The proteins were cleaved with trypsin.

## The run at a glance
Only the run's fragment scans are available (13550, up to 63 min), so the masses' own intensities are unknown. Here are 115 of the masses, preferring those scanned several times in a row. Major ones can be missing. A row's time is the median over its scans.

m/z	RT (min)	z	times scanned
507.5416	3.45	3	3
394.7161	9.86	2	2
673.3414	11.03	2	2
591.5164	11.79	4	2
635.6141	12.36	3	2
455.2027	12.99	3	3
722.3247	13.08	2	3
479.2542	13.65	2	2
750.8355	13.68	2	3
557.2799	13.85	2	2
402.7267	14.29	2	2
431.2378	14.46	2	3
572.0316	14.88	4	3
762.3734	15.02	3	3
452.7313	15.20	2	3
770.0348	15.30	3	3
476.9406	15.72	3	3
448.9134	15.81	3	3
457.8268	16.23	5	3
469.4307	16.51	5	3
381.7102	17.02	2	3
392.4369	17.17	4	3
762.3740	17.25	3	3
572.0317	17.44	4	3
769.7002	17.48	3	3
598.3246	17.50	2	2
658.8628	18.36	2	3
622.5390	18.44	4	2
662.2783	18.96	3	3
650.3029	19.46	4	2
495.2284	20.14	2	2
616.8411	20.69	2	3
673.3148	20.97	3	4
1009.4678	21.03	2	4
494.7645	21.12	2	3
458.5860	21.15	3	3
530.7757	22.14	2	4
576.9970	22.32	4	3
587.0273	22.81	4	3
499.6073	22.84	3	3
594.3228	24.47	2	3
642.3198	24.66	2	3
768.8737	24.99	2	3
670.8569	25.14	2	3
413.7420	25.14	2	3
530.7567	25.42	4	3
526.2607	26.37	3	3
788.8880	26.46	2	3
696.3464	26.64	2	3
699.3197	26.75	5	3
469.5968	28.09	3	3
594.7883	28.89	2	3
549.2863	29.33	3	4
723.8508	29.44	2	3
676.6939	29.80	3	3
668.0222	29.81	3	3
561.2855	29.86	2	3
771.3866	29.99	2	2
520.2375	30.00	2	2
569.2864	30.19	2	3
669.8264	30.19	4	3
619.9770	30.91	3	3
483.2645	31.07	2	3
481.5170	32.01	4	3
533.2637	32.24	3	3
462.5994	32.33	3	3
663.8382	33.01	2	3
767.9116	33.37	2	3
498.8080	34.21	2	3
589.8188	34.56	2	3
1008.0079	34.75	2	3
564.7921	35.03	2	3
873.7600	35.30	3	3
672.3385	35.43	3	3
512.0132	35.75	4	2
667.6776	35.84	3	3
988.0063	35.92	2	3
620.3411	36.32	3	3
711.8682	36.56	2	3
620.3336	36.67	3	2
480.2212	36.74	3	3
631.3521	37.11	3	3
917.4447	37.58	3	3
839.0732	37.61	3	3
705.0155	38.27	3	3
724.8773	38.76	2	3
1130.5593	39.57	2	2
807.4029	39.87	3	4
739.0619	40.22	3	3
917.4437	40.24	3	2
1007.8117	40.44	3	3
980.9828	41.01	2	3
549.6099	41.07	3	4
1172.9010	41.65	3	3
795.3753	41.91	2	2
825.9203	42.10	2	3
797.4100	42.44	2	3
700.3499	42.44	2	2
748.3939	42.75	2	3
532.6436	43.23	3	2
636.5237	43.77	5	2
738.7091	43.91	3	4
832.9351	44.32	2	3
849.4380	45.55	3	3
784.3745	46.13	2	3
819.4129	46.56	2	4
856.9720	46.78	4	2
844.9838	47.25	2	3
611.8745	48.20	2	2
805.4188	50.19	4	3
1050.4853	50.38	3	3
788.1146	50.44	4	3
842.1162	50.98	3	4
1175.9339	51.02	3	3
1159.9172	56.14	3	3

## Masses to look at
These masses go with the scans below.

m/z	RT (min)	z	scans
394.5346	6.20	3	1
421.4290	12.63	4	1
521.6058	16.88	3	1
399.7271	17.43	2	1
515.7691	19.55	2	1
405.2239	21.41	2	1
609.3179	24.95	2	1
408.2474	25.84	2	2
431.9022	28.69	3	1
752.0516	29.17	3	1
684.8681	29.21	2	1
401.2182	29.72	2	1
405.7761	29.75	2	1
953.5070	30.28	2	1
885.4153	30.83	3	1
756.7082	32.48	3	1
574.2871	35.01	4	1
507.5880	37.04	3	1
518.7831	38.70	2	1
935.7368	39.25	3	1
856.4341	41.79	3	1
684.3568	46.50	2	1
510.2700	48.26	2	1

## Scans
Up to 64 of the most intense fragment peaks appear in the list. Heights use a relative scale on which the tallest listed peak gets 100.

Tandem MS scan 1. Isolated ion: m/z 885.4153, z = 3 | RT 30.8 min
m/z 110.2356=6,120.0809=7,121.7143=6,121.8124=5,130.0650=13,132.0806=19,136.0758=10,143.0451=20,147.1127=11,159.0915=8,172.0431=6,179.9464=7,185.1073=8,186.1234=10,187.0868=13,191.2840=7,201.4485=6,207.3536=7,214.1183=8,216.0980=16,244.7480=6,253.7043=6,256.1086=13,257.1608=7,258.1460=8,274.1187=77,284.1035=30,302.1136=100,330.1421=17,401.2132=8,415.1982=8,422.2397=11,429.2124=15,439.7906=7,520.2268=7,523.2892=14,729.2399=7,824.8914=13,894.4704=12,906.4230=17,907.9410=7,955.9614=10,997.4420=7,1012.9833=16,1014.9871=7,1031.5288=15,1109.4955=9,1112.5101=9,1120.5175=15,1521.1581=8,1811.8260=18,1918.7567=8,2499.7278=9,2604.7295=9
Interpretation: DWLSQNVYTC[+57.0215]QVEHNKETFQK - 0.99
Fragment matches:
m/z 110.2356=6 (?),120.0809=7 (imm F),121.7143=6 (?),121.8124=5 (?),130.0650=13 (?),132.0806=19 (?),136.0758=10 (imm Y),143.0451=20 (?),147.1127=11 (y1),159.0915=8 (imm W),172.0431=6 (?),179.9464=7 (?),185.1073=8 (?),186.1234=10 (int NV-CO),187.0868=13 (?),191.2840=7 (?),201.4485=6 (?),207.3536=7 (?),214.1183=8 (int NV),216.0980=16 (int SQ),244.7480=6 (?),253.7043=6 (?),256.1086=13 (?),257.1608=7 (y2-H2O),258.1460=8 (y2-NH3),274.1187=77 (a2),284.1035=30 (b2-H2O),302.1136=100 (b2),330.1421=17 (int SQN),401.2132=8 (?),415.1982=8 (b3),422.2397=11 (y3),429.2124=15 (int SQNV),439.7906=7 (?),520.2268=7 (?),523.2892=14 (y4),729.2399=7 (?),824.8914=13 (y13++),894.4704=12 (y7),906.4230=17 (y14++),907.9410=7 (?),955.9614=10 (y15++),997.4420=7 (?),1012.9833=16 (y16++),1014.9871=7 (?),1031.5288=15 (y8),1109.4955=9 (?),1112.5101=9 (?),1120.5175=15 (y18++),1521.1581=8 (?),1811.8260=18 (y14),1918.7567=8 (?),2499.7278=9 (?),2604.7295=9 (?)

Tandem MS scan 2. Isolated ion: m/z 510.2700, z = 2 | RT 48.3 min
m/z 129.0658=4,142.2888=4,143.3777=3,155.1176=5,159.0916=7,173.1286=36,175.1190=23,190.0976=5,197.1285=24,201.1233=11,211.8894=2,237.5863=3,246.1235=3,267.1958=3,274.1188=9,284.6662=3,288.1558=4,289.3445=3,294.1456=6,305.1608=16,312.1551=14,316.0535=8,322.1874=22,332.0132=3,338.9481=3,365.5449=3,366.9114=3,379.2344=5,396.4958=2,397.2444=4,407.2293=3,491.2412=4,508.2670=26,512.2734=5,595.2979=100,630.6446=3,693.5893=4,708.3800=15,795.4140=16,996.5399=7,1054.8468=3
Interpretation: [-17.0265]-QISLSWFR - 0.99
Fragment matches:
m/z 129.0658=4 (?),142.2888=4 (?),143.3777=3 (?),155.1176=5 (?),159.0916=7 (imm W),173.1286=36 (int IS-CO),175.1190=23 (y1),190.0976=5 (?),197.1285=24 (a2),201.1233=11 (int IS),211.8894=2 (?),237.5863=3 (?),246.1235=3 (int SW-CO),267.1958=3 (?),274.1188=9 (int SW),284.6662=3 (?),288.1558=4 (int SLS),289.3445=3 (?),294.1456=6 (b3-H2O),305.1608=16 (y2-NH3),312.1551=14 (b3),316.0535=8 (?),322.1874=22 (y2),332.0132=3 (?),338.9481=3 (?),365.5449=3 (?),366.9114=3 (?),379.2344=5 (?),396.4958=2 (?),397.2444=4 (?),407.2293=3 (b4-H2O),491.2412=4 (y3-NH3),508.2670=26 (y3),512.2734=5 (b5),595.2979=100 (y4),630.6446=3 (?),693.5893=4 (?),708.3800=15 (y5),795.4140=16 (y6),996.5399=7 (?),1054.8468=3 (?)

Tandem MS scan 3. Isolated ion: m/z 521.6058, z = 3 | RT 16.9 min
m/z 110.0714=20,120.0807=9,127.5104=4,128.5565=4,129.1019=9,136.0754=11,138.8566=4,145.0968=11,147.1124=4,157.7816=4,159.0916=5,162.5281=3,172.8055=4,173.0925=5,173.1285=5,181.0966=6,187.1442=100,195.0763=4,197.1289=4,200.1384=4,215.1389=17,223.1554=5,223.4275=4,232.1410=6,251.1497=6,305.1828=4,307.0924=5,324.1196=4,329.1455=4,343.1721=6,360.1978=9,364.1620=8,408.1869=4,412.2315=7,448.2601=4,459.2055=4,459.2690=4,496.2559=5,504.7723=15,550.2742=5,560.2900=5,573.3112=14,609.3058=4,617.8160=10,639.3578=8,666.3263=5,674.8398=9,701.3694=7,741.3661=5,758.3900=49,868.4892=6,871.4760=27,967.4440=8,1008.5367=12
Interpretation: none found

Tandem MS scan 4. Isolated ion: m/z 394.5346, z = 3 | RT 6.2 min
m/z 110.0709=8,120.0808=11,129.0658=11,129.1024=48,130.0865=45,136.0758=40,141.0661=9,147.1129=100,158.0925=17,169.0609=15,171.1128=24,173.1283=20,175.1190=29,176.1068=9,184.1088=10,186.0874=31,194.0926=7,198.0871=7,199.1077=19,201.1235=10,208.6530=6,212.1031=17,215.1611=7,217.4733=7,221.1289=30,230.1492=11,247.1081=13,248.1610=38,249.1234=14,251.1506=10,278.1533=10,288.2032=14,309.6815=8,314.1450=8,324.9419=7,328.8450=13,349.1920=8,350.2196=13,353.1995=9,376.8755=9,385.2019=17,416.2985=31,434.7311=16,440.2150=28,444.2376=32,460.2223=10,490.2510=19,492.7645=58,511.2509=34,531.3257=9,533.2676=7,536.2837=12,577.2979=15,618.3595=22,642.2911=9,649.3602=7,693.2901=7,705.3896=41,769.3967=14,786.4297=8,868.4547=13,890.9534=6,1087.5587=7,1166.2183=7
Interpretation: [+57.0215]-AGQYSSDLRK - 0.85
Fragment matches:
m/z 110.0709=8 (?),120.0808=11 (?),129.0658=11 (b1),129.1024=48 (y1-H2O),130.0865=45 (y1-NH3),136.0758=40 (imm Y),141.0661=9 (?),147.1129=100 (y1),158.0925=17 (a2),169.0609=15 (?),171.1128=24 (?),173.1283=20 (?),175.1190=29 (?),176.1068=9 (?),184.1088=10 (?),186.0874=31 (b2),194.0926=7 (?),198.0871=7 (?),199.1077=19 (?),201.1235=10 (?),208.6530=6 (y3++),212.1031=17 (?),215.1611=7 (?),217.4733=7 (?),221.1289=30 (?),230.1492=11 (?),247.1081=13 (?),248.1610=38 (?),249.1234=14 (?),251.1506=10 (?),278.1533=10 (?),288.2032=14 (?),309.6815=8 (y5++),314.1450=8 (b3),324.9419=7 (?),328.8450=13 (?),349.1920=8 (?),350.2196=13 (?),353.1995=9 (y6++),376.8755=9 (?),385.2019=17 (?),416.2985=31 (y3),434.7311=16 (y7++),440.2150=28 (?),444.2376=32 (?),460.2223=10 (?),490.2510=19 (y8-NH3++),492.7645=58 (?),511.2509=34 (?),531.3257=9 (y4),533.2676=7 (?),536.2837=12 (?),577.2979=15 (?),618.3595=22 (y5),642.2911=9 (?),649.3602=7 (?),693.2901=7 (?),705.3896=41 (y6),769.3967=14 (?),786.4297=8 (?),868.4547=13 (y7),890.9534=6 (?),1087.5587=7 (?),1166.2183=7 (?)

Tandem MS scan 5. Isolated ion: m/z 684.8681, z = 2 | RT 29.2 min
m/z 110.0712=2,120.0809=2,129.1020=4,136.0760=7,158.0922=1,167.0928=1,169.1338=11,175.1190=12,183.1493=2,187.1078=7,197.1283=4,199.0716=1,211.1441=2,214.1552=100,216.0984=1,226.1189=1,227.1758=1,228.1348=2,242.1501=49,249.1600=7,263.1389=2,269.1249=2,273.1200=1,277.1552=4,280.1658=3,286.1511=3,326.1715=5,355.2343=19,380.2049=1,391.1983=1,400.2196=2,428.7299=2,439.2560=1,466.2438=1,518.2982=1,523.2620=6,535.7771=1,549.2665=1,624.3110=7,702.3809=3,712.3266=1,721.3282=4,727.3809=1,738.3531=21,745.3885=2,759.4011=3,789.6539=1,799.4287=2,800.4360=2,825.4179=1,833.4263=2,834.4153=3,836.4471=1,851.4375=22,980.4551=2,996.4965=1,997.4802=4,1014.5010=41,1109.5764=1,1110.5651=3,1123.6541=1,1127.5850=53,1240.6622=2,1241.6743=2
Interpretation: [+57.0215]-AILYLNTGYQR - 0.85
Fragment matches:
m/z 110.0712=2 (?),120.0809=2 (?),129.1020=4 (?),136.0760=7 (imm Y),158.0922=1 (y1-NH3),167.0928=1 (?),169.1338=11 (?),175.1190=12 (y1),183.1493=2 (?),187.1078=7 (?),197.1283=4 (?),199.0716=1 (?),211.1441=2 (?),214.1552=100 (a2),216.0984=1 (int NT),226.1189=1 (?),227.1758=1 (int IL),228.1348=2 (int LN),242.1501=49 (b2),249.1600=7 (int LY-CO),263.1389=2 (?),269.1249=2 (?),273.1200=1 (int NTG),277.1552=4 (int LY),280.1658=3 (?),286.1511=3 (y2-NH3),326.1715=5 (?),355.2343=19 (b3),380.2049=1 (?),391.1983=1 (int YLN),400.2196=2 (?),428.7299=2 (?),439.2560=1 (?),466.2438=1 (y3),518.2982=1 (b4),523.2620=6 (y4),535.7771=1 (?),549.2665=1 (?),624.3110=7 (y5),702.3809=3 (?),712.3266=1 (?),721.3282=4 (y6-NH3),727.3809=1 (?),738.3531=21 (y6),745.3885=2 (?),759.4011=3 (?),789.6539=1 (?),799.4287=2 (?),800.4360=2 (?),825.4179=1 (?),833.4263=2 (y7-H2O),834.4153=3 (y7-NH3),836.4471=1 (?),851.4375=22 (y7),980.4551=2 (?),996.4965=1 (y8-H2O),997.4802=4 (y8-NH3),1014.5010=41 (y8),1109.5764=1 (y9-H2O),1110.5651=3 (y9-NH3),1123.6541=1 (?),1127.5850=53 (y9),1240.6622=2 (y10),1241.6743=2 (y10 13C)

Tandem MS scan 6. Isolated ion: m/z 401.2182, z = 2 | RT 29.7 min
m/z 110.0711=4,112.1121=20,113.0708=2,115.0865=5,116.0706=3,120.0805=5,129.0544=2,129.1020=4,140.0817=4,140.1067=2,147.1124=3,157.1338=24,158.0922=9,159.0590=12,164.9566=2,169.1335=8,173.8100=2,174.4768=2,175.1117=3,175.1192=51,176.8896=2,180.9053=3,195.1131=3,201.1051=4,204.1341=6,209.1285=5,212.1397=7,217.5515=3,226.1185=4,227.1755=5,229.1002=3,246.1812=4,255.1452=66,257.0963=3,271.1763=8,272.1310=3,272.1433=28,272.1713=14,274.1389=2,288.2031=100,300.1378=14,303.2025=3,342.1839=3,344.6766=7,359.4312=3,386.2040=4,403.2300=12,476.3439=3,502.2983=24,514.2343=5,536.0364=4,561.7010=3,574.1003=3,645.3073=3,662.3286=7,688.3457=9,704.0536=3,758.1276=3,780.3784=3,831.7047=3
Interpretation: [+26.0157]-MAAVDIR - 0.65; else IPGMDLR - 0.25
The evidence is split between these peptides.
Fragment matches (top candidate):
m/z 110.0711=4 (?),112.1121=20 (?),113.0708=2 (?),115.0865=5 (?),116.0706=3 (?),120.0805=5 (?),129.0544=2 (?),129.1020=4 (?),140.0817=4 (?),140.1067=2 (?),147.1124=3 (?),157.1338=24 (?),158.0922=9 (y1-NH3),159.0590=12 (?),164.9566=2 (?),169.1335=8 (?),173.8100=2 (?),174.4768=2 (?),175.1117=3 (?),175.1192=51 (y1),176.8896=2 (?),180.9053=3 (?),195.1131=3 (?),201.1051=4 (a2),204.1341=6 (?),209.1285=5 (?),212.1397=7 (?),217.5515=3 (?),226.1185=4 (?),227.1755=5 (?),229.1002=3 (b2),246.1812=4 (?),255.1452=66 (?),257.0963=3 (?),271.1763=8 (y2-NH3),272.1310=3 (?),272.1433=28 (a3),272.1713=14 (?),274.1389=2 (?),288.2031=100 (y2),300.1378=14 (b3),303.2025=3 (?),342.1839=3 (?),344.6766=7 (?),359.4312=3 (?),386.2040=4 (y3-NH3),403.2300=12 (y3),476.3439=3 (?),502.2983=24 (y4),514.2343=5 (b5),536.0364=4 (?),561.7010=3 (?),574.1003=3 (?),645.3073=3 (?),662.3286=7 (?),688.3457=9 (?),704.0536=3 (?),758.1276=3 (?),780.3784=3 (?),831.7047=3 (?)

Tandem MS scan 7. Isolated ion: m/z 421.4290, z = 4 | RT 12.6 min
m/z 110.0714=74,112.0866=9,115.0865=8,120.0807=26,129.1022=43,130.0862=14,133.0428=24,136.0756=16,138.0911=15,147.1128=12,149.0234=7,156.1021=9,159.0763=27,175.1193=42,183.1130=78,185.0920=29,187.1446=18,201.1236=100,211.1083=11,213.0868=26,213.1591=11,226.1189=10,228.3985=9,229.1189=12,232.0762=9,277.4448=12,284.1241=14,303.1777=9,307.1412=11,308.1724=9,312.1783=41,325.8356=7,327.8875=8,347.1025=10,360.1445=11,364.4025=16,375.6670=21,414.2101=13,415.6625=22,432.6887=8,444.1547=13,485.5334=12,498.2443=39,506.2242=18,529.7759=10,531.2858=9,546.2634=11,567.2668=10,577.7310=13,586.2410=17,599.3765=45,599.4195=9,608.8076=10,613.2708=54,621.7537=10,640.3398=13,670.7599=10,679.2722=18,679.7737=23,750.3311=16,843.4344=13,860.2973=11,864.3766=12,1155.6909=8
Interpretation: EVPDAC[+57.0215]FNHN[+0.9840]GEHR - 0.99
Fragment matches:
m/z 110.0714=74 (imm H),112.0866=9 (imm R-NH3),115.0865=8 (?),120.0807=26 (imm F),129.1022=43 (?),130.0862=14 (?),133.0428=24 (imm C(cam)),136.0756=16 (?),138.0911=15 (?),147.1128=12 (?),149.0234=7 (?),156.1021=9 (?),159.0763=27 (?),175.1193=42 (y1),183.1130=78 (?),185.0920=29 (int PD-CO),187.1446=18 (?),201.1236=100 (a2),211.1083=11 (b2-H2O),213.0868=26 (int PD),213.1591=11 (?),226.1189=10 (?),228.3985=9 (?),229.1189=12 (b2),232.0762=9 (int AC[+57.0215]),277.4448=12 (?),284.1241=14 (int PDA),303.1777=9 (?),307.1412=11 (y5++),308.1724=9 (?),312.1783=41 (y2),325.8356=7 (?),327.8875=8 (?),347.1025=10 (int DAC[+57.0215]),360.1445=11 (?),364.4025=16 (y12++++),375.6670=21 (y6++),414.2101=13 (?),415.6625=22 (?),432.6887=8 (y7++),444.1547=13 (int PDAC[+57.0215]),485.5334=12 (y12+++),498.2443=39 (y4),506.2242=18 (y8++),529.7759=10 (?),531.2858=9 (?),546.2634=11 (?),567.2668=10 (?),577.7310=13 (y9-NH3++),586.2410=17 (y9++),599.3765=45 (?),599.4195=9 (?),608.8076=10 (?),613.2708=54 (y5),621.7537=10 (b11++),640.3398=13 (?),670.7599=10 (y11-NH3++),679.2722=18 (y11++),679.7737=23 (y11++ 13C),750.3311=16 (y6),843.4344=13 (?),860.2973=11 (?),864.3766=12 (y7),1155.6909=8 (?)

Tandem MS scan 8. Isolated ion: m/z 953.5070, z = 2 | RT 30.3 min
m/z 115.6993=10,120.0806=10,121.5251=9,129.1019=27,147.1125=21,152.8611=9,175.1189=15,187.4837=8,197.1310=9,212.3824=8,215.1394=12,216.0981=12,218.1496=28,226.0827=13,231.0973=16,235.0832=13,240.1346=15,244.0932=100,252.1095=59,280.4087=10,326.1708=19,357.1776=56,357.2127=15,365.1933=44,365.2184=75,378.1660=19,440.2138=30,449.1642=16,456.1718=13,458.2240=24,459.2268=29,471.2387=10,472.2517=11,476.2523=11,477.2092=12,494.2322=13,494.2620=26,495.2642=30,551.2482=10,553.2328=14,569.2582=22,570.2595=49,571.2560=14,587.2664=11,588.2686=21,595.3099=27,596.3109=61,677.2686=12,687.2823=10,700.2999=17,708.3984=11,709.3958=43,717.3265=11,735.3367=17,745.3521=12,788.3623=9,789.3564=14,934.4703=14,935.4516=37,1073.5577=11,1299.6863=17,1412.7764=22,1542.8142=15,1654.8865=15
Interpretation: NHLELGGLILTSGEHTSK - 0.90
Fragment matches:
m/z 115.6993=10 (?),120.0806=10 (?),121.5251=9 (?),129.1019=27 (y1-H2O),147.1125=21 (y1),152.8611=9 (?),175.1189=15 (?),187.4837=8 (?),197.1310=9 (?),212.3824=8 (?),215.1394=12 (?),216.0981=12 (?),218.1496=28 (?),226.0827=13 (?),231.0973=16 (?),235.0832=13 (b2-NH3),240.1346=15 (?),244.0932=100 (?),252.1095=59 (b2),280.4087=10 (?),326.1708=19 (?),357.1776=56 (?),357.2127=15 (?),365.1933=44 (b3),365.2184=75 (?),378.1660=19 (?),440.2138=30 (?),449.1642=16 (?),456.1718=13 (?),458.2240=24 (?),459.2268=29 (?),471.2387=10 (y9-H2O++),472.2517=11 (y4),476.2523=11 (?),477.2092=12 (b4-NH3),494.2322=13 (b4),494.2620=26 (?),495.2642=30 (?),551.2482=10 (?),553.2328=14 (?),569.2582=22 (?),570.2595=49 (?),571.2560=14 (?),587.2664=11 (?),588.2686=21 (?),595.3099=27 (?),596.3109=61 (?),677.2686=12 (?),687.2823=10 (?),700.2999=17 (?),708.3984=11 (?),709.3958=43 (?),717.3265=11 (?),735.3367=17 (?),745.3521=12 (y7),788.3623=9 (?),789.3564=14 (?),934.4703=14 (?),935.4516=37 (?),1073.5577=11 (?),1299.6863=17 (y13),1412.7764=22 (y14),1542.8142=15 (?),1654.8865=15 (y16)

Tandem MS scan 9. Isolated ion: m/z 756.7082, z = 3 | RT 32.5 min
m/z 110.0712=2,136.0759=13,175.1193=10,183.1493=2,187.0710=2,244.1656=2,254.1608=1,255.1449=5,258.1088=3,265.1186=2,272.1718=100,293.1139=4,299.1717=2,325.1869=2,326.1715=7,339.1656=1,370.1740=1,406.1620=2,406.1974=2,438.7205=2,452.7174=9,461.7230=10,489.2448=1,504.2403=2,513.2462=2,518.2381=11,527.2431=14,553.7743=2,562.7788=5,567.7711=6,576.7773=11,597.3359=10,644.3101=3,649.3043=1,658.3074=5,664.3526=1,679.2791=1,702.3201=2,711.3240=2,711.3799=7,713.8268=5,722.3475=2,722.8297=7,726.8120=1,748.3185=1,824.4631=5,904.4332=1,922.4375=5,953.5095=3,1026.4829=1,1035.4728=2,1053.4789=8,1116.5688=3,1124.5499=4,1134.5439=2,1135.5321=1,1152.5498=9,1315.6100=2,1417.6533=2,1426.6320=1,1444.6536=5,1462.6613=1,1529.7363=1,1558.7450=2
Interpretation: EGALHREEMVYELNPLDPR - 0.99
Fragment matches:
m/z 110.0712=2 (imm H),136.0759=13 (imm Y),175.1193=10 (y1),183.1493=2 (?),187.0710=2 (b2),244.1656=2 (?),254.1608=1 (y2-H2O),255.1449=5 (y2-NH3),258.1088=3 (b3),265.1186=2 (int YE-CO),272.1718=100 (y2),293.1139=4 (int YE),299.1717=2 (y5++),325.1869=2 (int LNP),326.1715=7 (int PLD),339.1656=1 (?),370.1740=1 (y3-NH3),406.1620=2 (?),406.1974=2 (int YEL),438.7205=2 (?),452.7174=9 (b8-H2O++),461.7230=10 (b8++),489.2448=1 (?),504.2403=2 (?),513.2462=2 (?),518.2381=11 (b9-H2O++),527.2431=14 (b9++),553.7743=2 (?),562.7788=5 (?),567.7711=6 (b10-H2O++),576.7773=11 (b10++),597.3359=10 (y5),644.3101=3 (?),649.3043=1 (b11-H2O++),658.3074=5 (b11++),664.3526=1 (b6),679.2791=1 (?),702.3201=2 (?),711.3240=2 (?),711.3799=7 (y6),713.8268=5 (b12-H2O++),722.3475=2 (?),722.8297=7 (b12++),726.8120=1 (?),748.3185=1 (?),824.4631=5 (y7),904.4332=1 (b8-H2O),922.4375=5 (b8),953.5095=3 (y8),1026.4829=1 (?),1035.4728=2 (b9-H2O),1053.4789=8 (b9),1116.5688=3 (y9),1124.5499=4 (a10),1134.5439=2 (b10-H2O),1135.5321=1 (?),1152.5498=9 (b10),1315.6100=2 (b11),1417.6533=2 (?),1426.6320=1 (b12-H2O),1444.6536=5 (b12),1462.6613=1 (?),1529.7363=1 (?),1558.7450=2 (?)

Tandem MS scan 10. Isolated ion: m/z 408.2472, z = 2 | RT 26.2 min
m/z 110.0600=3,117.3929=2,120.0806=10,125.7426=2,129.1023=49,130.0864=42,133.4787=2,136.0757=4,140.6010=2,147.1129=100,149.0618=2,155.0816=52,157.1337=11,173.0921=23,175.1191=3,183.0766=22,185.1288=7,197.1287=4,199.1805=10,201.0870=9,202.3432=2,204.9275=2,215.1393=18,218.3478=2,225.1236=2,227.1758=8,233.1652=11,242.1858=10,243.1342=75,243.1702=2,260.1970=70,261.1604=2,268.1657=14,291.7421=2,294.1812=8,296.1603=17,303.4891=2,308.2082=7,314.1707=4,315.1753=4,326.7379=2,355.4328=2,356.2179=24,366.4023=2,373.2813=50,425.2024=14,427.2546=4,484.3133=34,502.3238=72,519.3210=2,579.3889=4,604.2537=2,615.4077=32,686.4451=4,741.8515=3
Interpretation: EALELLK - 0.99
Fragment matches:
m/z 110.0600=3 (?),117.3929=2 (?),120.0806=10 (?),125.7426=2 (?),129.1023=49 (y1-H2O),130.0864=42 (y1-NH3),133.4787=2 (?),136.0757=4 (?),140.6010=2 (?),147.1129=100 (y1),149.0618=2 (?),155.0816=52 (?),157.1337=11 (int AL-CO),173.0921=23 (a2),175.1191=3 (?),183.0766=22 (b2-H2O),185.1288=7 (int AL),197.1287=4 (?),199.1805=10 (int LL-CO),201.0870=9 (b2),202.3432=2 (?),204.9275=2 (?),215.1393=18 (int LE-CO),218.3478=2 (?),225.1236=2 (int LE-H2O),227.1758=8 (int LL),233.1652=11 (?),242.1858=10 (y2-H2O),243.1342=75 (int LE),243.1702=2 (y2-NH3),260.1970=70 (y2),261.1604=2 (?),268.1657=14 (?),291.7421=2 (?),294.1812=8 (?),296.1603=17 (b3-H2O),303.4891=2 (?),308.2082=7 (y5++),314.1707=4 (b3),315.1753=4 (?),326.7379=2 (?),355.4328=2 (?),356.2179=24 (int LEL),366.4023=2 (?),373.2813=50 (y3),425.2024=14 (b4-H2O),427.2546=4 (int ALEL),484.3133=34 (y4-H2O),502.3238=72 (y4),519.3210=2 (?),579.3889=4 (?),604.2537=2 (?),615.4077=32 (y5),686.4451=4 (y6),741.8515=3 (?)

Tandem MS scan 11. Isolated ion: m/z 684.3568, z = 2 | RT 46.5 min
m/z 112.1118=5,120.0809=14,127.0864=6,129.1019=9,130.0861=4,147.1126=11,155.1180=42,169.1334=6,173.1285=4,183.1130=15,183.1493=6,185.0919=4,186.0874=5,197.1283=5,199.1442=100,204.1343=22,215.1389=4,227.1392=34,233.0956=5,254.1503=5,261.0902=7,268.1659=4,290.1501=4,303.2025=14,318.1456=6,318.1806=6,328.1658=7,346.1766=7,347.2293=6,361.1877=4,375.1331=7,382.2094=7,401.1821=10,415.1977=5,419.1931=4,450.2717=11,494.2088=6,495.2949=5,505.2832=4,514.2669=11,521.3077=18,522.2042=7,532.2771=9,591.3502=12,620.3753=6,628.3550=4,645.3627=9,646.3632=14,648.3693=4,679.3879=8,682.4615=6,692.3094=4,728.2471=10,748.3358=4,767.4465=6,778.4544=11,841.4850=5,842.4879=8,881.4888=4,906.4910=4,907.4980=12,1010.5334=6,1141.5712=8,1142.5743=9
Interpretation: [+26.0157]-TVMENFVAFVGK - 0.85
Fragment matches:
m/z 112.1118=5 (?),120.0809=14 (imm F),127.0864=6 (?),129.1019=9 (y1-H2O),130.0861=4 (y1-NH3),147.1126=11 (y1),155.1180=42 (?),169.1334=6 (?),173.1285=4 (?),183.1130=15 (?),183.1493=6 (?),185.0919=4 (?),186.0874=5 (?),197.1283=5 (?),199.1442=100 (a2),204.1343=22 (y2),215.1389=4 (?),227.1392=34 (b2),233.0956=5 (int ME-CO),254.1503=5 (?),261.0902=7 (int ME),268.1659=4 (?),290.1501=4 (?),303.2025=14 (y3),318.1456=6 (?),318.1806=6 (int FVA),328.1658=7 (?),346.1766=7 (?),347.2293=6 (?),361.1877=4 (int NFV),375.1331=7 (int MEN),382.2094=7 (?),401.1821=10 (?),415.1977=5 (?),419.1931=4 (?),450.2717=11 (y4),494.2088=6 (?),495.2949=5 (?),505.2832=4 (?),514.2669=11 (?),521.3077=18 (y5),522.2042=7 (int MENF),532.2771=9 (?),591.3502=12 (?),620.3753=6 (y6),628.3550=4 (?),645.3627=9 (?),646.3632=14 (?),648.3693=4 (?),679.3879=8 (?),682.4615=6 (?),692.3094=4 (?),728.2471=10 (?),748.3358=4 (b6),767.4465=6 (y7),778.4544=11 (?),841.4850=5 (?),842.4879=8 (?),881.4888=4 (y8),906.4910=4 (?),907.4980=12 (?),1010.5334=6 (y9),1141.5712=8 (y10),1142.5743=9 (y10 13C)

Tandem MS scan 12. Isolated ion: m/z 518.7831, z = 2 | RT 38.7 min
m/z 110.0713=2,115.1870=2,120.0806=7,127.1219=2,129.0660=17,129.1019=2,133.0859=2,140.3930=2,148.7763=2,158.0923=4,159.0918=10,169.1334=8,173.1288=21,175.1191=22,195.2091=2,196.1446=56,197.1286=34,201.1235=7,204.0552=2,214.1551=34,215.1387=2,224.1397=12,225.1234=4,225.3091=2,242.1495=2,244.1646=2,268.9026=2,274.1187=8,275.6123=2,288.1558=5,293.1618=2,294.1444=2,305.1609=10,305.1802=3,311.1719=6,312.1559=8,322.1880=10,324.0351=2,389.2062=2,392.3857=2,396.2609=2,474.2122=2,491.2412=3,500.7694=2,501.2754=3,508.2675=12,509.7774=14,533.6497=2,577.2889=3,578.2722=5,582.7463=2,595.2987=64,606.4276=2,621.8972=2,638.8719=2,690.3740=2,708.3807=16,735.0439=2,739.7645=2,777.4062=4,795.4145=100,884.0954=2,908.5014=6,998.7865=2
Relative to scan 2, this peptide measures about 17.03 Da heavier. The peaks in common include scan 2's y1, y2, y3, y4, y5 and y6.
Interpretation: QISLSWFR - 0.99
Fragment matches:
m/z 110.0713=2 (?),115.1870=2 (?),120.0806=7 (imm F),127.1219=2 (?),129.0660=17 (?),129.1019=2 (?),133.0859=2 (?),140.3930=2 (?),148.7763=2 (?),158.0923=4 (y1-NH3),159.0918=10 (imm W),169.1334=8 (?),173.1288=21 (int IS-CO),175.1191=22 (y1),195.2091=2 (?),196.1446=56 (?),197.1286=34 (?),201.1235=7 (int IS),204.0552=2 (?),214.1551=34 (a2),215.1387=2 (?),224.1397=12 (b2-H2O),225.1234=4 (b2-NH3),225.3091=2 (?),242.1495=2 (b2),244.1646=2 (?),268.9026=2 (?),274.1187=8 (int SW),275.6123=2 (?),288.1558=5 (int SLS),293.1618=2 (?),294.1444=2 (?),305.1609=10 (y2-NH3),305.1802=3 (?),311.1719=6 (b3-H2O),312.1559=8 (b3-NH3),322.1880=10 (y2),324.0351=2 (?),389.2062=2 (y6-H2O++),392.3857=2 (?),396.2609=2 (?),474.2122=2 (?),491.2412=3 (y3-NH3),500.7694=2 (?),501.2754=3 (?),508.2675=12 (y3),509.7774=14 (precursor-H2O++),533.6497=2 (?),577.2889=3 (y4-H2O),578.2722=5 (y4-NH3),582.7463=2 (?),595.2987=64 (y4),606.4276=2 (?),621.8972=2 (?),638.8719=2 (?),690.3740=2 (y5-H2O),708.3807=16 (y5),735.0439=2 (?),739.7645=2 (?),777.4062=4 (y6-H2O),795.4145=100 (y6),884.0954=2 (?),908.5014=6 (y7),998.7865=2 (?)

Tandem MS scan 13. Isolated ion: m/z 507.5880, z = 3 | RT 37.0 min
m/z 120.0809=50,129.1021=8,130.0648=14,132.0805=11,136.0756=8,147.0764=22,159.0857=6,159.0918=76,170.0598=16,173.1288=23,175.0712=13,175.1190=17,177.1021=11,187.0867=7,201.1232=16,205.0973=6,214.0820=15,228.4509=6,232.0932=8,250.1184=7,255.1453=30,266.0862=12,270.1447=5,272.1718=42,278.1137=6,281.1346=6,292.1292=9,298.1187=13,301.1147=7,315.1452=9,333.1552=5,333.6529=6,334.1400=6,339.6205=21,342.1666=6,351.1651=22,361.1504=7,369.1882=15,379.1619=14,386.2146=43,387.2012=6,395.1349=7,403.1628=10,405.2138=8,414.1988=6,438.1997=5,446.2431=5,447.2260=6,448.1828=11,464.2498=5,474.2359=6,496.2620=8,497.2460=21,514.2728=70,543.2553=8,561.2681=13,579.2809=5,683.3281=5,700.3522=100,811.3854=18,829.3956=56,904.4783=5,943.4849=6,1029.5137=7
Interpretation: SSGFLSIEWQNPR - 0.99
Fragment matches:
m/z 120.0809=50 (imm F),129.1021=8 (?),130.0648=14 (?),132.0805=11 (?),136.0756=8 (?),147.0764=22 (a2),159.0857=6 (?),159.0918=76 (imm W),170.0598=16 (?),173.1288=23 (int LS-CO),175.0712=13 (b2),175.1190=17 (y1),177.1021=11 (int GF-CO),187.0867=7 (?),201.1232=16 (int LS),205.0973=6 (int GF),214.0820=15 (b3-H2O),228.4509=6 (?),232.0932=8 (b3),250.1184=7 (?),255.1453=30 (y2-NH3),266.0862=12 (?),270.1447=5 (?),272.1718=42 (y2),278.1137=6 (?),281.1346=6 (?),292.1292=9 (int SGF),298.1187=13 (?),301.1147=7 (?),315.1452=9 (int WQ),333.1552=5 (?),333.6529=6 (?),334.1400=6 (?),339.6205=21 (?),342.1666=6 (y5-NH3++),351.1651=22 (a4),361.1504=7 (b4-H2O),369.1882=15 (y3-NH3),379.1619=14 (b4),386.2146=43 (y3),387.2012=6 (?),395.1349=7 (?),403.1628=10 (?),405.2138=8 (int SGFL),414.1988=6 (?),438.1997=5 (?),446.2431=5 (?),447.2260=6 (?),448.1828=11 (?),464.2498=5 (?),474.2359=6 (b5-H2O),496.2620=8 (y4-H2O),497.2460=21 (y4-NH3),514.2728=70 (y4),543.2553=8 (?),561.2681=13 (b6-H2O),579.2809=5 (b6),683.3281=5 (y5-NH3),700.3522=100 (y5),811.3854=18 (y6-H2O),829.3956=56 (y6),904.4783=5 (?),943.4849=6 (?),1029.5137=7 (y8)

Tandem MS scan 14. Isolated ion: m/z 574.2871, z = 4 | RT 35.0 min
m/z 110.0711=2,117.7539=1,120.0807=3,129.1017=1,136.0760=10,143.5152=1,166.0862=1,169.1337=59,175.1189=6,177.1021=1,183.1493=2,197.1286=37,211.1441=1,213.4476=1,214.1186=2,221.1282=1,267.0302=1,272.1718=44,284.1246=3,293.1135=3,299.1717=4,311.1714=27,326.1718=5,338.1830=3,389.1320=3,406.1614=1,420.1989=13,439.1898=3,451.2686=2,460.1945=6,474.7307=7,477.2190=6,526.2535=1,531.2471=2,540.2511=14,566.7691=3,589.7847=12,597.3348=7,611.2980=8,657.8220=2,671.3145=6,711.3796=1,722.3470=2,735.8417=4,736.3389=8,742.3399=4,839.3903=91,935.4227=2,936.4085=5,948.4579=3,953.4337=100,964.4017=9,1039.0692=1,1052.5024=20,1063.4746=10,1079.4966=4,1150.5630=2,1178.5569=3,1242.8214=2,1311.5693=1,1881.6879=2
Against scan 9, this peptide measures about 26.02 Da heavier. Shared peaks include scan 9's y1, y2, y5, y5++ and y6. Moved by the same mass, divided by the ion's charge: scan 9's b3 to 284.12, b8 to 948.46, b8++ to 474.73, b9 to 1079.50, b9++ to 540.25.
Interpretation: [+26.0157]-EGALHREEMVYELNPLDPR - 0.50
Fragment matches:
m/z 110.0711=2 (imm H),117.7539=1 (?),120.0807=3 (?),129.1017=1 (?),136.0760=10 (imm Y),143.5152=1 (?),166.0862=1 (?),169.1337=59 (?),175.1189=6 (y1),177.1021=1 (?),183.1493=2 (?),197.1286=37 (?),211.1441=1 (?),213.4476=1 (?),214.1186=2 (?),221.1282=1 (?),267.0302=1 (?),272.1718=44 (y2),284.1246=3 (b3),293.1135=3 (?),299.1717=4 (y5++),311.1714=27 (?),326.1718=5 (int PLD),338.1830=3 (?),389.1320=3 (?),406.1614=1 (?),420.1989=13 (?),439.1898=3 (?),451.2686=2 (?),460.1945=6 (?),474.7307=7 (b8++),477.2190=6 (?),526.2535=1 (?),531.2471=2 (b9-H2O++),540.2511=14 (b9++),566.7691=3 (?),589.7847=12 (b10++),597.3348=7 (y5),611.2980=8 (?),657.8220=2 (?),671.3145=6 (b11++),711.3796=1 (y6),722.3470=2 (?),735.8417=4 (b12++),736.3389=8 (?),742.3399=4 (?),839.3903=91 (?),935.4227=2 (?),936.4085=5 (?),948.4579=3 (b8),953.4337=100 (?),964.4017=9 (?),1039.0692=1 (?),1052.5024=20 (?),1063.4746=10 (?),1079.4966=4 (b9),1150.5630=2 (a10),1178.5569=3 (b10),1242.8214=2 (?),1311.5693=1 (?),1881.6879=2 (?)

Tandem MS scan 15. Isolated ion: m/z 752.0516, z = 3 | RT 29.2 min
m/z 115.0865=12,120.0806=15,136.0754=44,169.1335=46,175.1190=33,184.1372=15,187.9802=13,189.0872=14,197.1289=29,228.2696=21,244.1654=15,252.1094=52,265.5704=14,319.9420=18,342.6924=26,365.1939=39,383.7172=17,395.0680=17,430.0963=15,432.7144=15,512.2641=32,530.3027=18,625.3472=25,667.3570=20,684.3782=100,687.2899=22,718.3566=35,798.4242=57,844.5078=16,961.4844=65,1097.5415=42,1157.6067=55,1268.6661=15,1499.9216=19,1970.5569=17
Interpretation: [+57.0215]-GHLFLQTDQPVYNPGQQVR - 0.45; else GH[+57.0215]LFLQTDQPVYNPGQQVR - 0.30
Same sequence; the site is what is uncertain.
Fragment matches (top candidate):
m/z 115.0865=12 (?),120.0806=15 (imm F),136.0754=44 (imm Y),169.1335=46 (int PV-CO),175.1190=33 (y1),184.1372=15 (?),187.9802=13 (?),189.0872=14 (?),197.1289=29 (int PV),228.2696=21 (?),244.1654=15 (?),252.1094=52 (b2),265.5704=14 (?),319.9420=18 (?),342.6924=26 (y6++),365.1939=39 (b3),383.7172=17 (?),395.0680=17 (?),430.0963=15 (?),432.7144=15 (?),512.2641=32 (b4),530.3027=18 (y4),625.3472=25 (b5),667.3570=20 (y6-NH3),684.3782=100 (y6),687.2899=22 (?),718.3566=35 (?),798.4242=57 (y7),844.5078=16 (?),961.4844=65 (y8),1097.5415=42 (b9),1157.6067=55 (y10),1268.6661=15 (?),1499.9216=19 (?),1970.5569=17 (?)

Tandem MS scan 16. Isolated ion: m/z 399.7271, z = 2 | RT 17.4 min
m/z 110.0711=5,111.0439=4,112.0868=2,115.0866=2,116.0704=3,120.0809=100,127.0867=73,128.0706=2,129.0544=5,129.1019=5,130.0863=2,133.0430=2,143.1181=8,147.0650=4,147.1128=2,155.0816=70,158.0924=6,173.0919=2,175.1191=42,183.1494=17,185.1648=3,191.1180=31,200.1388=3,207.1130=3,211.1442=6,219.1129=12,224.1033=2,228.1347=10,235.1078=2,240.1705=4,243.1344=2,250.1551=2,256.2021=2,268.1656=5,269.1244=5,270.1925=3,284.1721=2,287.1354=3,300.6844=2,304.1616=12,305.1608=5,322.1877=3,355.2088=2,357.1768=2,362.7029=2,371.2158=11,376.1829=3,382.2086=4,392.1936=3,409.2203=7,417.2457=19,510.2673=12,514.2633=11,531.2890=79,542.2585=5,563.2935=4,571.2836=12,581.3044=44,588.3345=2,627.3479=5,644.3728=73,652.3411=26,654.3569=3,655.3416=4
Interpretation: GPLNLER - 0.99
Fragment matches:
m/z 110.0711=5 (?),111.0439=4 (?),112.0868=2 (imm R-NH3),115.0866=2 (?),116.0704=3 (?),120.0809=100 (?),127.0867=73 (a2),128.0706=2 (?),129.0544=5 (?),129.1019=5 (?),130.0863=2 (?),133.0430=2 (?),143.1181=8 (?),147.0650=4 (?),147.1128=2 (?),155.0816=70 (b2),158.0924=6 (y1-NH3),173.0919=2 (?),175.1191=42 (y1),183.1494=17 (int PL-CO),185.1648=3 (?),191.1180=31 (?),200.1388=3 (int LN-CO),207.1130=3 (?),211.1442=6 (int PL),219.1129=12 (?),224.1033=2 (?),228.1347=10 (int LN),235.1078=2 (?),240.1705=4 (a3),243.1344=2 (int LE),250.1551=2 (b3-H2O),256.2021=2 (?),268.1656=5 (b3),269.1244=5 (?),270.1925=3 (?),284.1721=2 (?),287.1354=3 (y2-NH3),300.6844=2 (?),304.1616=12 (y2),305.1608=5 (?),322.1877=3 (?),355.2088=2 (?),357.1768=2 (int NLE),362.7029=2 (y6-NH3++),371.2158=11 (y6++),376.1829=3 (?),382.2086=4 (b4),392.1936=3 (?),409.2203=7 (?),417.2457=19 (y3),510.2673=12 (?),514.2633=11 (y4-NH3),531.2890=79 (y4),542.2585=5 (?),563.2935=4 (?),571.2836=12 (?),581.3044=44 (?),588.3345=2 (?),627.3479=5 (y5-NH3),644.3728=73 (y5),652.3411=26 (?),654.3569=3 (?),655.3416=4 (?)

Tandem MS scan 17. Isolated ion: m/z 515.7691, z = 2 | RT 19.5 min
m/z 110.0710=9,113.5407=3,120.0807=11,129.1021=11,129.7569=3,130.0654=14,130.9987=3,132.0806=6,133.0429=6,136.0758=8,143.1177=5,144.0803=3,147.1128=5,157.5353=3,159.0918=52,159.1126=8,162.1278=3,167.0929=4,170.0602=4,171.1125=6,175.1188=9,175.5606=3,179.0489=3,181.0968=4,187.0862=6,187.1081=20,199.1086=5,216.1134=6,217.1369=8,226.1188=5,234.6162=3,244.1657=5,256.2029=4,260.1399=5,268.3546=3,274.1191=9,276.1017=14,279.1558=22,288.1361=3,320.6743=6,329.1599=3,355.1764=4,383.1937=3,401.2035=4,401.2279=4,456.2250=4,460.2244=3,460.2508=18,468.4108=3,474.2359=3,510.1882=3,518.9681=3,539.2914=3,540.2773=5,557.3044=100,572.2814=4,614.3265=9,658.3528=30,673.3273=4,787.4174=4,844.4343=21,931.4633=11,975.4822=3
Interpretation: VSWTPPTSR - 0.99
Fragment matches:
m/z 110.0710=9 (?),113.5407=3 (?),120.0807=11 (?),129.1021=11 (?),129.7569=3 (?),130.0654=14 (?),130.9987=3 (?),132.0806=6 (?),133.0429=6 (?),136.0758=8 (?),143.1177=5 (?),144.0803=3 (?),147.1128=5 (?),157.5353=3 (?),159.0918=52 (imm W),159.1126=8 (a2),162.1278=3 (?),167.0929=4 (?),170.0602=4 (?),171.1125=6 (int TP-CO),175.1188=9 (y1),175.5606=3 (?),179.0489=3 (?),181.0968=4 (int TP-H2O),187.0862=6 (?),187.1081=20 (b2),199.1086=5 (int TP),216.1134=6 (?),217.1369=8 (?),226.1188=5 (?),234.6162=3 (?),244.1657=5 (?),256.2029=4 (?),260.1399=5 (int WT-CO),268.3546=3 (?),274.1191=9 (int SW),276.1017=14 (?),279.1558=22 (y5++),288.1361=3 (int WT),320.6743=6 (y6-H2O++),329.1599=3 (?),355.1764=4 (b3-H2O),383.1937=3 (int PPTS),401.2035=4 (?),401.2279=4 (?),456.2250=4 (b4-H2O),460.2244=3 (?),460.2508=18 (y4),468.4108=3 (?),474.2359=3 (b4),510.1882=3 (?),518.9681=3 (?),539.2914=3 (y5-H2O),540.2773=5 (y5-NH3),557.3044=100 (y5),572.2814=4 (?),614.3265=9 (?),658.3528=30 (y6),673.3273=4 (?),787.4174=4 (?),844.4343=21 (y7),931.4633=11 (y8),975.4822=3 (?)

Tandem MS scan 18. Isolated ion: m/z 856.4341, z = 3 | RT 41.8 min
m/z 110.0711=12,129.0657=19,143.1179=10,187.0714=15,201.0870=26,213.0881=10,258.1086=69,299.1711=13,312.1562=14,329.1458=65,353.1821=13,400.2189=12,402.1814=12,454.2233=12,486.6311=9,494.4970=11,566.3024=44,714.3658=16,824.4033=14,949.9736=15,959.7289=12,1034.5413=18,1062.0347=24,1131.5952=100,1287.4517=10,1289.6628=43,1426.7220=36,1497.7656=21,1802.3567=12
Interpretation: AGEAVQLQC[+57.0215]LAHGTPPLTFQWSR - 0.90
Fragment matches:
m/z 110.0711=12 (imm H),129.0657=19 (b2),143.1179=10 (?),187.0714=15 (int GE),201.0870=26 (int EA),213.0881=10 (?),258.1086=69 (b3),299.1711=13 (int AVQ),312.1562=14 (?),329.1458=65 (b4),353.1821=13 (int GTPP),400.2189=12 (?),402.1814=12 (int LQC[+57.0215]),454.2233=12 (?),486.6311=9 (?),494.4970=11 (?),566.3024=44 (y9++),714.3658=16 (?),824.4033=14 (y6),949.9736=15 (y16++),959.7289=12 (?),1034.5413=18 (y8),1062.0347=24 (y18-NH3++),1131.5952=100 (y9),1287.4517=10 (?),1289.6628=43 (y11),1426.7220=36 (y12),1497.7656=21 (y13),1802.3567=12 (?)

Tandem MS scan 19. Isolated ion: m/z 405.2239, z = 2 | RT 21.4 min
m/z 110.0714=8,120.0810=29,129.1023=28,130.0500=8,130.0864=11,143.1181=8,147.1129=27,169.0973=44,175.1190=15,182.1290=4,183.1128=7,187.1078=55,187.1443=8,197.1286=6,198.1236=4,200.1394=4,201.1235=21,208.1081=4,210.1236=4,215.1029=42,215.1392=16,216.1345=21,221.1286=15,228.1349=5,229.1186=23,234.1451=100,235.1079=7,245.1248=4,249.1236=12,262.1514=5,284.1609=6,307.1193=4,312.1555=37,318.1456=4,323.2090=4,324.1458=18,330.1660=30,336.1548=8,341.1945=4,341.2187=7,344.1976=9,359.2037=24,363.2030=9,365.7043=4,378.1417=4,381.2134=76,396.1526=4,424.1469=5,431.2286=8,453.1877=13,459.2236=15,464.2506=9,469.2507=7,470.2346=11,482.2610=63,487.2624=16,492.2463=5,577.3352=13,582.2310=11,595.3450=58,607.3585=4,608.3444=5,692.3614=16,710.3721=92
Interpretation: VDLTFSK - 0.99
Fragment matches:
m/z 110.0714=8 (?),120.0810=29 (imm F),129.1023=28 (y1-H2O),130.0500=8 (?),130.0864=11 (y1-NH3),143.1181=8 (?),147.1129=27 (y1),169.0973=44 (?),175.1190=15 (?),182.1290=4 (?),183.1128=7 (?),187.1078=55 (a2),187.1443=8 (int LT-CO),197.1286=6 (int LT-H2O),198.1236=4 (?),200.1394=4 (?),201.1235=21 (int DL-CO),208.1081=4 (?),210.1236=4 (?),215.1029=42 (b2),215.1392=16 (int LT),216.1345=21 (y2-H2O),221.1286=15 (int TF-CO),228.1349=5 (?),229.1186=23 (int DL),234.1451=100 (y2),235.1079=7 (int FS),245.1248=4 (?),249.1236=12 (int TF),262.1514=5 (?),284.1609=6 (?),307.1193=4 (?),312.1555=37 (int DLT-H2O),318.1456=4 (int TFS-H2O),323.2090=4 (?),324.1458=18 (?),330.1660=30 (int DLT),336.1548=8 (int TFS),341.1945=4 (?),341.2187=7 (?),344.1976=9 (?),359.2037=24 (?),363.2030=9 (y3-H2O),365.7043=4 (?),378.1417=4 (?),381.2134=76 (y3),396.1526=4 (?),424.1469=5 (?),431.2286=8 (?),453.1877=13 (?),459.2236=15 (?),464.2506=9 (y4-H2O),469.2507=7 (?),470.2346=11 (?),482.2610=63 (y4),487.2624=16 (?),492.2463=5 (?),577.3352=13 (y5-H2O),582.2310=11 (?),595.3450=58 (y5),607.3585=4 (?),608.3444=5 (?),692.3614=16 (y6-H2O),710.3721=92 (y6)

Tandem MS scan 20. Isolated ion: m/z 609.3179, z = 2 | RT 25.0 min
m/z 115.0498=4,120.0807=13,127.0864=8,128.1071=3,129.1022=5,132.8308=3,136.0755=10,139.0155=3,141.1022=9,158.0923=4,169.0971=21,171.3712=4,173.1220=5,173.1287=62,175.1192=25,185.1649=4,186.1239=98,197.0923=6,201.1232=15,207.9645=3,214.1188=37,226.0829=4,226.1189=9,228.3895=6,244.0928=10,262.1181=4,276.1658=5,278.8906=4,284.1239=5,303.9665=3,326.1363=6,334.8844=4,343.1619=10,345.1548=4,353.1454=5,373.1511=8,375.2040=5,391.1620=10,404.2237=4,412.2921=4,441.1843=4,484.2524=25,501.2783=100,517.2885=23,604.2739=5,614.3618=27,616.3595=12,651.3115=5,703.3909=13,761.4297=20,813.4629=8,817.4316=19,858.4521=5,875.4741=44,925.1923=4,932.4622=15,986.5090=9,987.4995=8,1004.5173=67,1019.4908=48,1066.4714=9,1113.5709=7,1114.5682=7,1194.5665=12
Interpretation: NVENFIPQTR - 0.99
Fragment matches:
m/z 115.0498=4 (?),120.0807=13 (imm F),127.0864=8 (?),128.1071=3 (?),129.1022=5 (?),132.8308=3 (?),136.0755=10 (?),139.0155=3 (?),141.1022=9 (?),158.0923=4 (y1-NH3),169.0971=21 (?),171.3712=4 (?),173.1220=5 (?),173.1287=62 (?),175.1192=25 (y1),185.1649=4 (?),186.1239=98 (a2),197.0923=6 (b2-NH3),201.1232=15 (?),207.9645=3 (?),214.1188=37 (b2),226.0829=4 (int EN-H2O),226.1189=9 (int PQ),228.3895=6 (?),244.0928=10 (int EN),262.1181=4 (int NF),276.1658=5 (y2),278.8906=4 (?),284.1239=5 (?),303.9665=3 (?),326.1363=6 (b3-NH3),334.8844=4 (?),343.1619=10 (b3),345.1548=4 (?),353.1454=5 (?),373.1511=8 (int ENF-H2O),375.2040=5 (int NFI),391.1620=10 (int ENF),404.2237=4 (y3),412.2921=4 (?),441.1843=4 (?),484.2524=25 (y4-NH3),501.2783=100 (y4),517.2885=23 (?),604.2739=5 (b5),614.3618=27 (y5),616.3595=12 (?),651.3115=5 (?),703.3909=13 (?),761.4297=20 (y6),813.4629=8 (?),817.4316=19 (?),858.4521=5 (y7-NH3),875.4741=44 (y7),925.1923=4 (?),932.4622=15 (?),986.5090=9 (y8-H2O),987.4995=8 (y8-NH3),1004.5173=67 (y8),1019.4908=48 (?),1066.4714=9 (?),1113.5709=7 (?),1114.5682=7 (?),1194.5665=12 (?)

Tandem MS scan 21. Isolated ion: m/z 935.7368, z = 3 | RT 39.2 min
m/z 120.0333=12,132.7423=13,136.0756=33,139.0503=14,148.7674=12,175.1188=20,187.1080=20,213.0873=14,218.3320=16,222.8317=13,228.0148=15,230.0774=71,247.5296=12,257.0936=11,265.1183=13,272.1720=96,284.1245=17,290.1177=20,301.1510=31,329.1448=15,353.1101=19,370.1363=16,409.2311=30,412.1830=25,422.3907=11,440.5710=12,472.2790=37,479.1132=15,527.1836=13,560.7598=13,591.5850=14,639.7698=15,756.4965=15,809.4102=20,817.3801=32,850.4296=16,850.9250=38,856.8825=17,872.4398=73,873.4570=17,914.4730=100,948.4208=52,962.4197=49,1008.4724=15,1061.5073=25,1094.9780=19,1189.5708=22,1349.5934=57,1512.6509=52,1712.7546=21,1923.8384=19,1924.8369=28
Interpretation: GGDVSAMYTPDAQYC[+57.0215]QLMC[+57.0215]TFHPR - 0.99
Fragment matches:
m/z 120.0333=12 (?),132.7423=13 (?),136.0756=33 (imm Y),139.0503=14 (?),148.7674=12 (?),175.1188=20 (y1),187.1080=20 (int VS),213.0873=14 (int PD),218.3320=16 (?),222.8317=13 (?),228.0148=15 (?),230.0774=71 (b3),247.5296=12 (?),257.0936=11 (?),265.1183=13 (int YT),272.1720=96 (y2),284.1245=17 (int PDA),290.1177=20 (int SAM),301.1510=31 (a4),329.1448=15 (b4),353.1101=19 (?),370.1363=16 (?),409.2311=30 (y3),412.1830=25 (int PDAQ),422.3907=11 (?),440.5710=12 (?),472.2790=37 (?),479.1132=15 (?),527.1836=13 (?),560.7598=13 (?),591.5850=14 (?),639.7698=15 (?),756.4965=15 (?),809.4102=20 (?),817.3801=32 (y6),850.4296=16 (?),850.9250=38 (?),856.8825=17 (?),872.4398=73 (?),873.4570=17 (?),914.4730=100 (?),948.4208=52 (y7),962.4197=49 (y15++),1008.4724=15 (?),1061.5073=25 (y8),1094.9780=19 (?),1189.5708=22 (y9),1349.5934=57 (y10),1512.6509=52 (y11),1712.7546=21 (?),1923.8384=19 (y15),1924.8369=28 (y15 13C)

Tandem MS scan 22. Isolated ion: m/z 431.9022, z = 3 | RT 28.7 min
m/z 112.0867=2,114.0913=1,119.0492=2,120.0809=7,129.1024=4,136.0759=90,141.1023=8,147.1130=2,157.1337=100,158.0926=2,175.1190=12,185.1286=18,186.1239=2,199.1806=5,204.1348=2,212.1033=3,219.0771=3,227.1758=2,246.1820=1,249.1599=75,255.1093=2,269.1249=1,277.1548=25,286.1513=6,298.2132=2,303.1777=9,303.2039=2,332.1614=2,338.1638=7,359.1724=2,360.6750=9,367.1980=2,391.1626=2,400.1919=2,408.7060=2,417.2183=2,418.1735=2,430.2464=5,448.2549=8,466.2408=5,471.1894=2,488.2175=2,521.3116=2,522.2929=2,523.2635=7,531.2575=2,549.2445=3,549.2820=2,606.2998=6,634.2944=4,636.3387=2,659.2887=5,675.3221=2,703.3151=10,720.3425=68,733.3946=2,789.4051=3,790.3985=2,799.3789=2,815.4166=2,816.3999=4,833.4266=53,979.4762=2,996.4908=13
Against scan 5, this peptide measures about 75.04 Da lighter. The peaks in common include that scan's y1, y3 and y4.
Interpretation: AILYLNT[-18.0106]GYQR - 0.90
Fragment matches:
m/z 112.0867=2 (imm R-NH3),114.0913=1 (?),119.0492=2 (?),120.0809=7 (?),129.1024=4 (?),136.0759=90 (imm Y),141.1023=8 (?),147.1130=2 (?),157.1337=100 (a2),158.0926=2 (y1-NH3),175.1190=12 (y1),185.1286=18 (b2),186.1239=2 (?),199.1806=5 (int IL-CO),204.1348=2 (?),212.1033=3 (?),219.0771=3 (?),227.1758=2 (int IL),246.1820=1 (?),249.1599=75 (int LY-CO),255.1093=2 (int NT[-18.0106]G),269.1249=1 (?),277.1548=25 (int LY),286.1513=6 (y2-NH3),298.2132=2 (b3),303.1777=9 (y2),303.2039=2 (?),332.1614=2 (?),338.1638=7 (?),359.1724=2 (?),360.6750=9 (y6++),367.1980=2 (?),391.1626=2 (?),400.1919=2 (?),408.7060=2 (y7-NH3++),417.2183=2 (y7++),418.1735=2 (int NT[-18.0106]GY),430.2464=5 (?),448.2549=8 (?),466.2408=5 (y3),471.1894=2 (?),488.2175=2 (?),521.3116=2 (?),522.2929=2 (?),523.2635=7 (y4),531.2575=2 (?),549.2445=3 (?),549.2820=2 (?),606.2998=6 (y5),634.2944=4 (?),636.3387=2 (?),659.2887=5 (?),675.3221=2 (?),703.3151=10 (y6-NH3),720.3425=68 (y6),733.3946=2 (?),789.4051=3 (?),790.3985=2 (?),799.3789=2 (?),815.4166=2 (y7-H2O),816.3999=4 (y7-NH3),833.4266=53 (y7),979.4762=2 (?),996.4908=13 (y8)

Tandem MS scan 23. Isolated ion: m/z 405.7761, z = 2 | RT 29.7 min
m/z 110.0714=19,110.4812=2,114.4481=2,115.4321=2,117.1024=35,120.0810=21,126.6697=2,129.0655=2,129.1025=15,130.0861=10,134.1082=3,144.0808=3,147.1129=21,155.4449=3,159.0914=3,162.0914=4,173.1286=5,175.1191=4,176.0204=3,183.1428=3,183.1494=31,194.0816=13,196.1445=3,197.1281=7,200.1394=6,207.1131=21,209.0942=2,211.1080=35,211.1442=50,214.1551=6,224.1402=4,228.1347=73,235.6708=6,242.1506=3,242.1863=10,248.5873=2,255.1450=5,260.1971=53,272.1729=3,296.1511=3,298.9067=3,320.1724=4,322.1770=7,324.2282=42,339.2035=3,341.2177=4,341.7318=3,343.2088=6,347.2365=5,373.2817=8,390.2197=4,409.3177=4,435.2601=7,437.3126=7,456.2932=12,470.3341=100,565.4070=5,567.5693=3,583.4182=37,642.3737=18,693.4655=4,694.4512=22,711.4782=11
Interpretation: VQIPILK - 0.80; else VQLPLLK - 0.20
The I/L forms fit the peaks equally well.
Fragment matches (top candidate):
m/z 110.0714=19 (?),110.4812=2 (?),114.4481=2 (?),115.4321=2 (?),117.1024=35 (?),120.0810=21 (?),126.6697=2 (?),129.0655=2 (?),129.1025=15 (y1-H2O),130.0861=10 (y1-NH3),134.1082=3 (?),144.0808=3 (?),147.1129=21 (y1),155.4449=3 (?),159.0914=3 (?),162.0914=4 (?),173.1286=5 (?),175.1191=4 (?),176.0204=3 (?),183.1428=3 (?),183.1494=31 (int IP-CO),194.0816=13 (?),196.1445=3 (?),197.1281=7 (?),200.1394=6 (a2),207.1131=21 (?),209.0942=2 (?),211.1080=35 (b2-NH3),211.1442=50 (int IP),214.1551=6 (int QI-CO),224.1402=4 (?),228.1347=73 (b2),235.6708=6 (y4++),242.1506=3 (int QI),242.1863=10 (y2-H2O),248.5873=2 (?),255.1450=5 (?),260.1971=53 (y2),272.1729=3 (?),296.1511=3 (?),298.9067=3 (?),320.1724=4 (?),322.1770=7 (?),324.2282=42 (int IPI),339.2035=3 (int QIP),341.2177=4 (b3),341.7318=3 (?),343.2088=6 (?),347.2365=5 (?),373.2817=8 (y3),390.2197=4 (?),409.3177=4 (?),435.2601=7 (?),437.3126=7 (int IPIL),456.2932=12 (?),470.3341=100 (y4),565.4070=5 (?),567.5693=3 (?),583.4182=37 (y5),642.3737=18 (?),693.4655=4 (?),694.4512=22 (y6-NH3),711.4782=11 (y6)

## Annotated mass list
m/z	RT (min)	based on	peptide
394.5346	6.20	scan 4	[+57.0215]-AGQYSSDLRK
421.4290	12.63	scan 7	EVPDAC[+57.0215]FNHN[+0.9840]GEHR
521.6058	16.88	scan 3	unknown
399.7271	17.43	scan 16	GPLNLER
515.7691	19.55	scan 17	VSWTPPTSR
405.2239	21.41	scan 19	VDLTFSK
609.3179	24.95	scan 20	NVENFIPQTR
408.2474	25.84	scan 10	EALELLK
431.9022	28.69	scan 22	AILYLNT[-18.0106]GYQR
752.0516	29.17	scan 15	[+57.0215]-GHLFLQTDQPVYNPGQQVR (only a guess)
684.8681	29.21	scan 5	[+57.0215]-AILYLNTGYQR
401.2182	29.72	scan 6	[+26.0157]-MAAVDIR (uncertain)
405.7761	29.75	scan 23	VQIPILK (I or L uncertain)
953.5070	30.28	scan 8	NHLELGGLILTSGEHTSK
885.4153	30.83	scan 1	DWLSQNVYTC[+57.0215]QVEHNKETFQK
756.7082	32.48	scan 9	EGALHREEMVYELNPLDPR
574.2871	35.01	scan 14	[+26.0157]-EGALHREEMVYELNPLDPR (uncertain)
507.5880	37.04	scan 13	SSGFLSIEWQNPR
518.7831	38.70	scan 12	QISLSWFR
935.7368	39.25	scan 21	GGDVSAMYTPDAQYC[+57.0215]QLMC[+57.0215]TFHPR
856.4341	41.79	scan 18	AGEAVQLQC[+57.0215]LAHGTPPLTFQWSR
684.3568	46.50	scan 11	[+26.0157]-TVMENFVAFVGK
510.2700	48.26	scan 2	[-17.0265]-QISLSWFR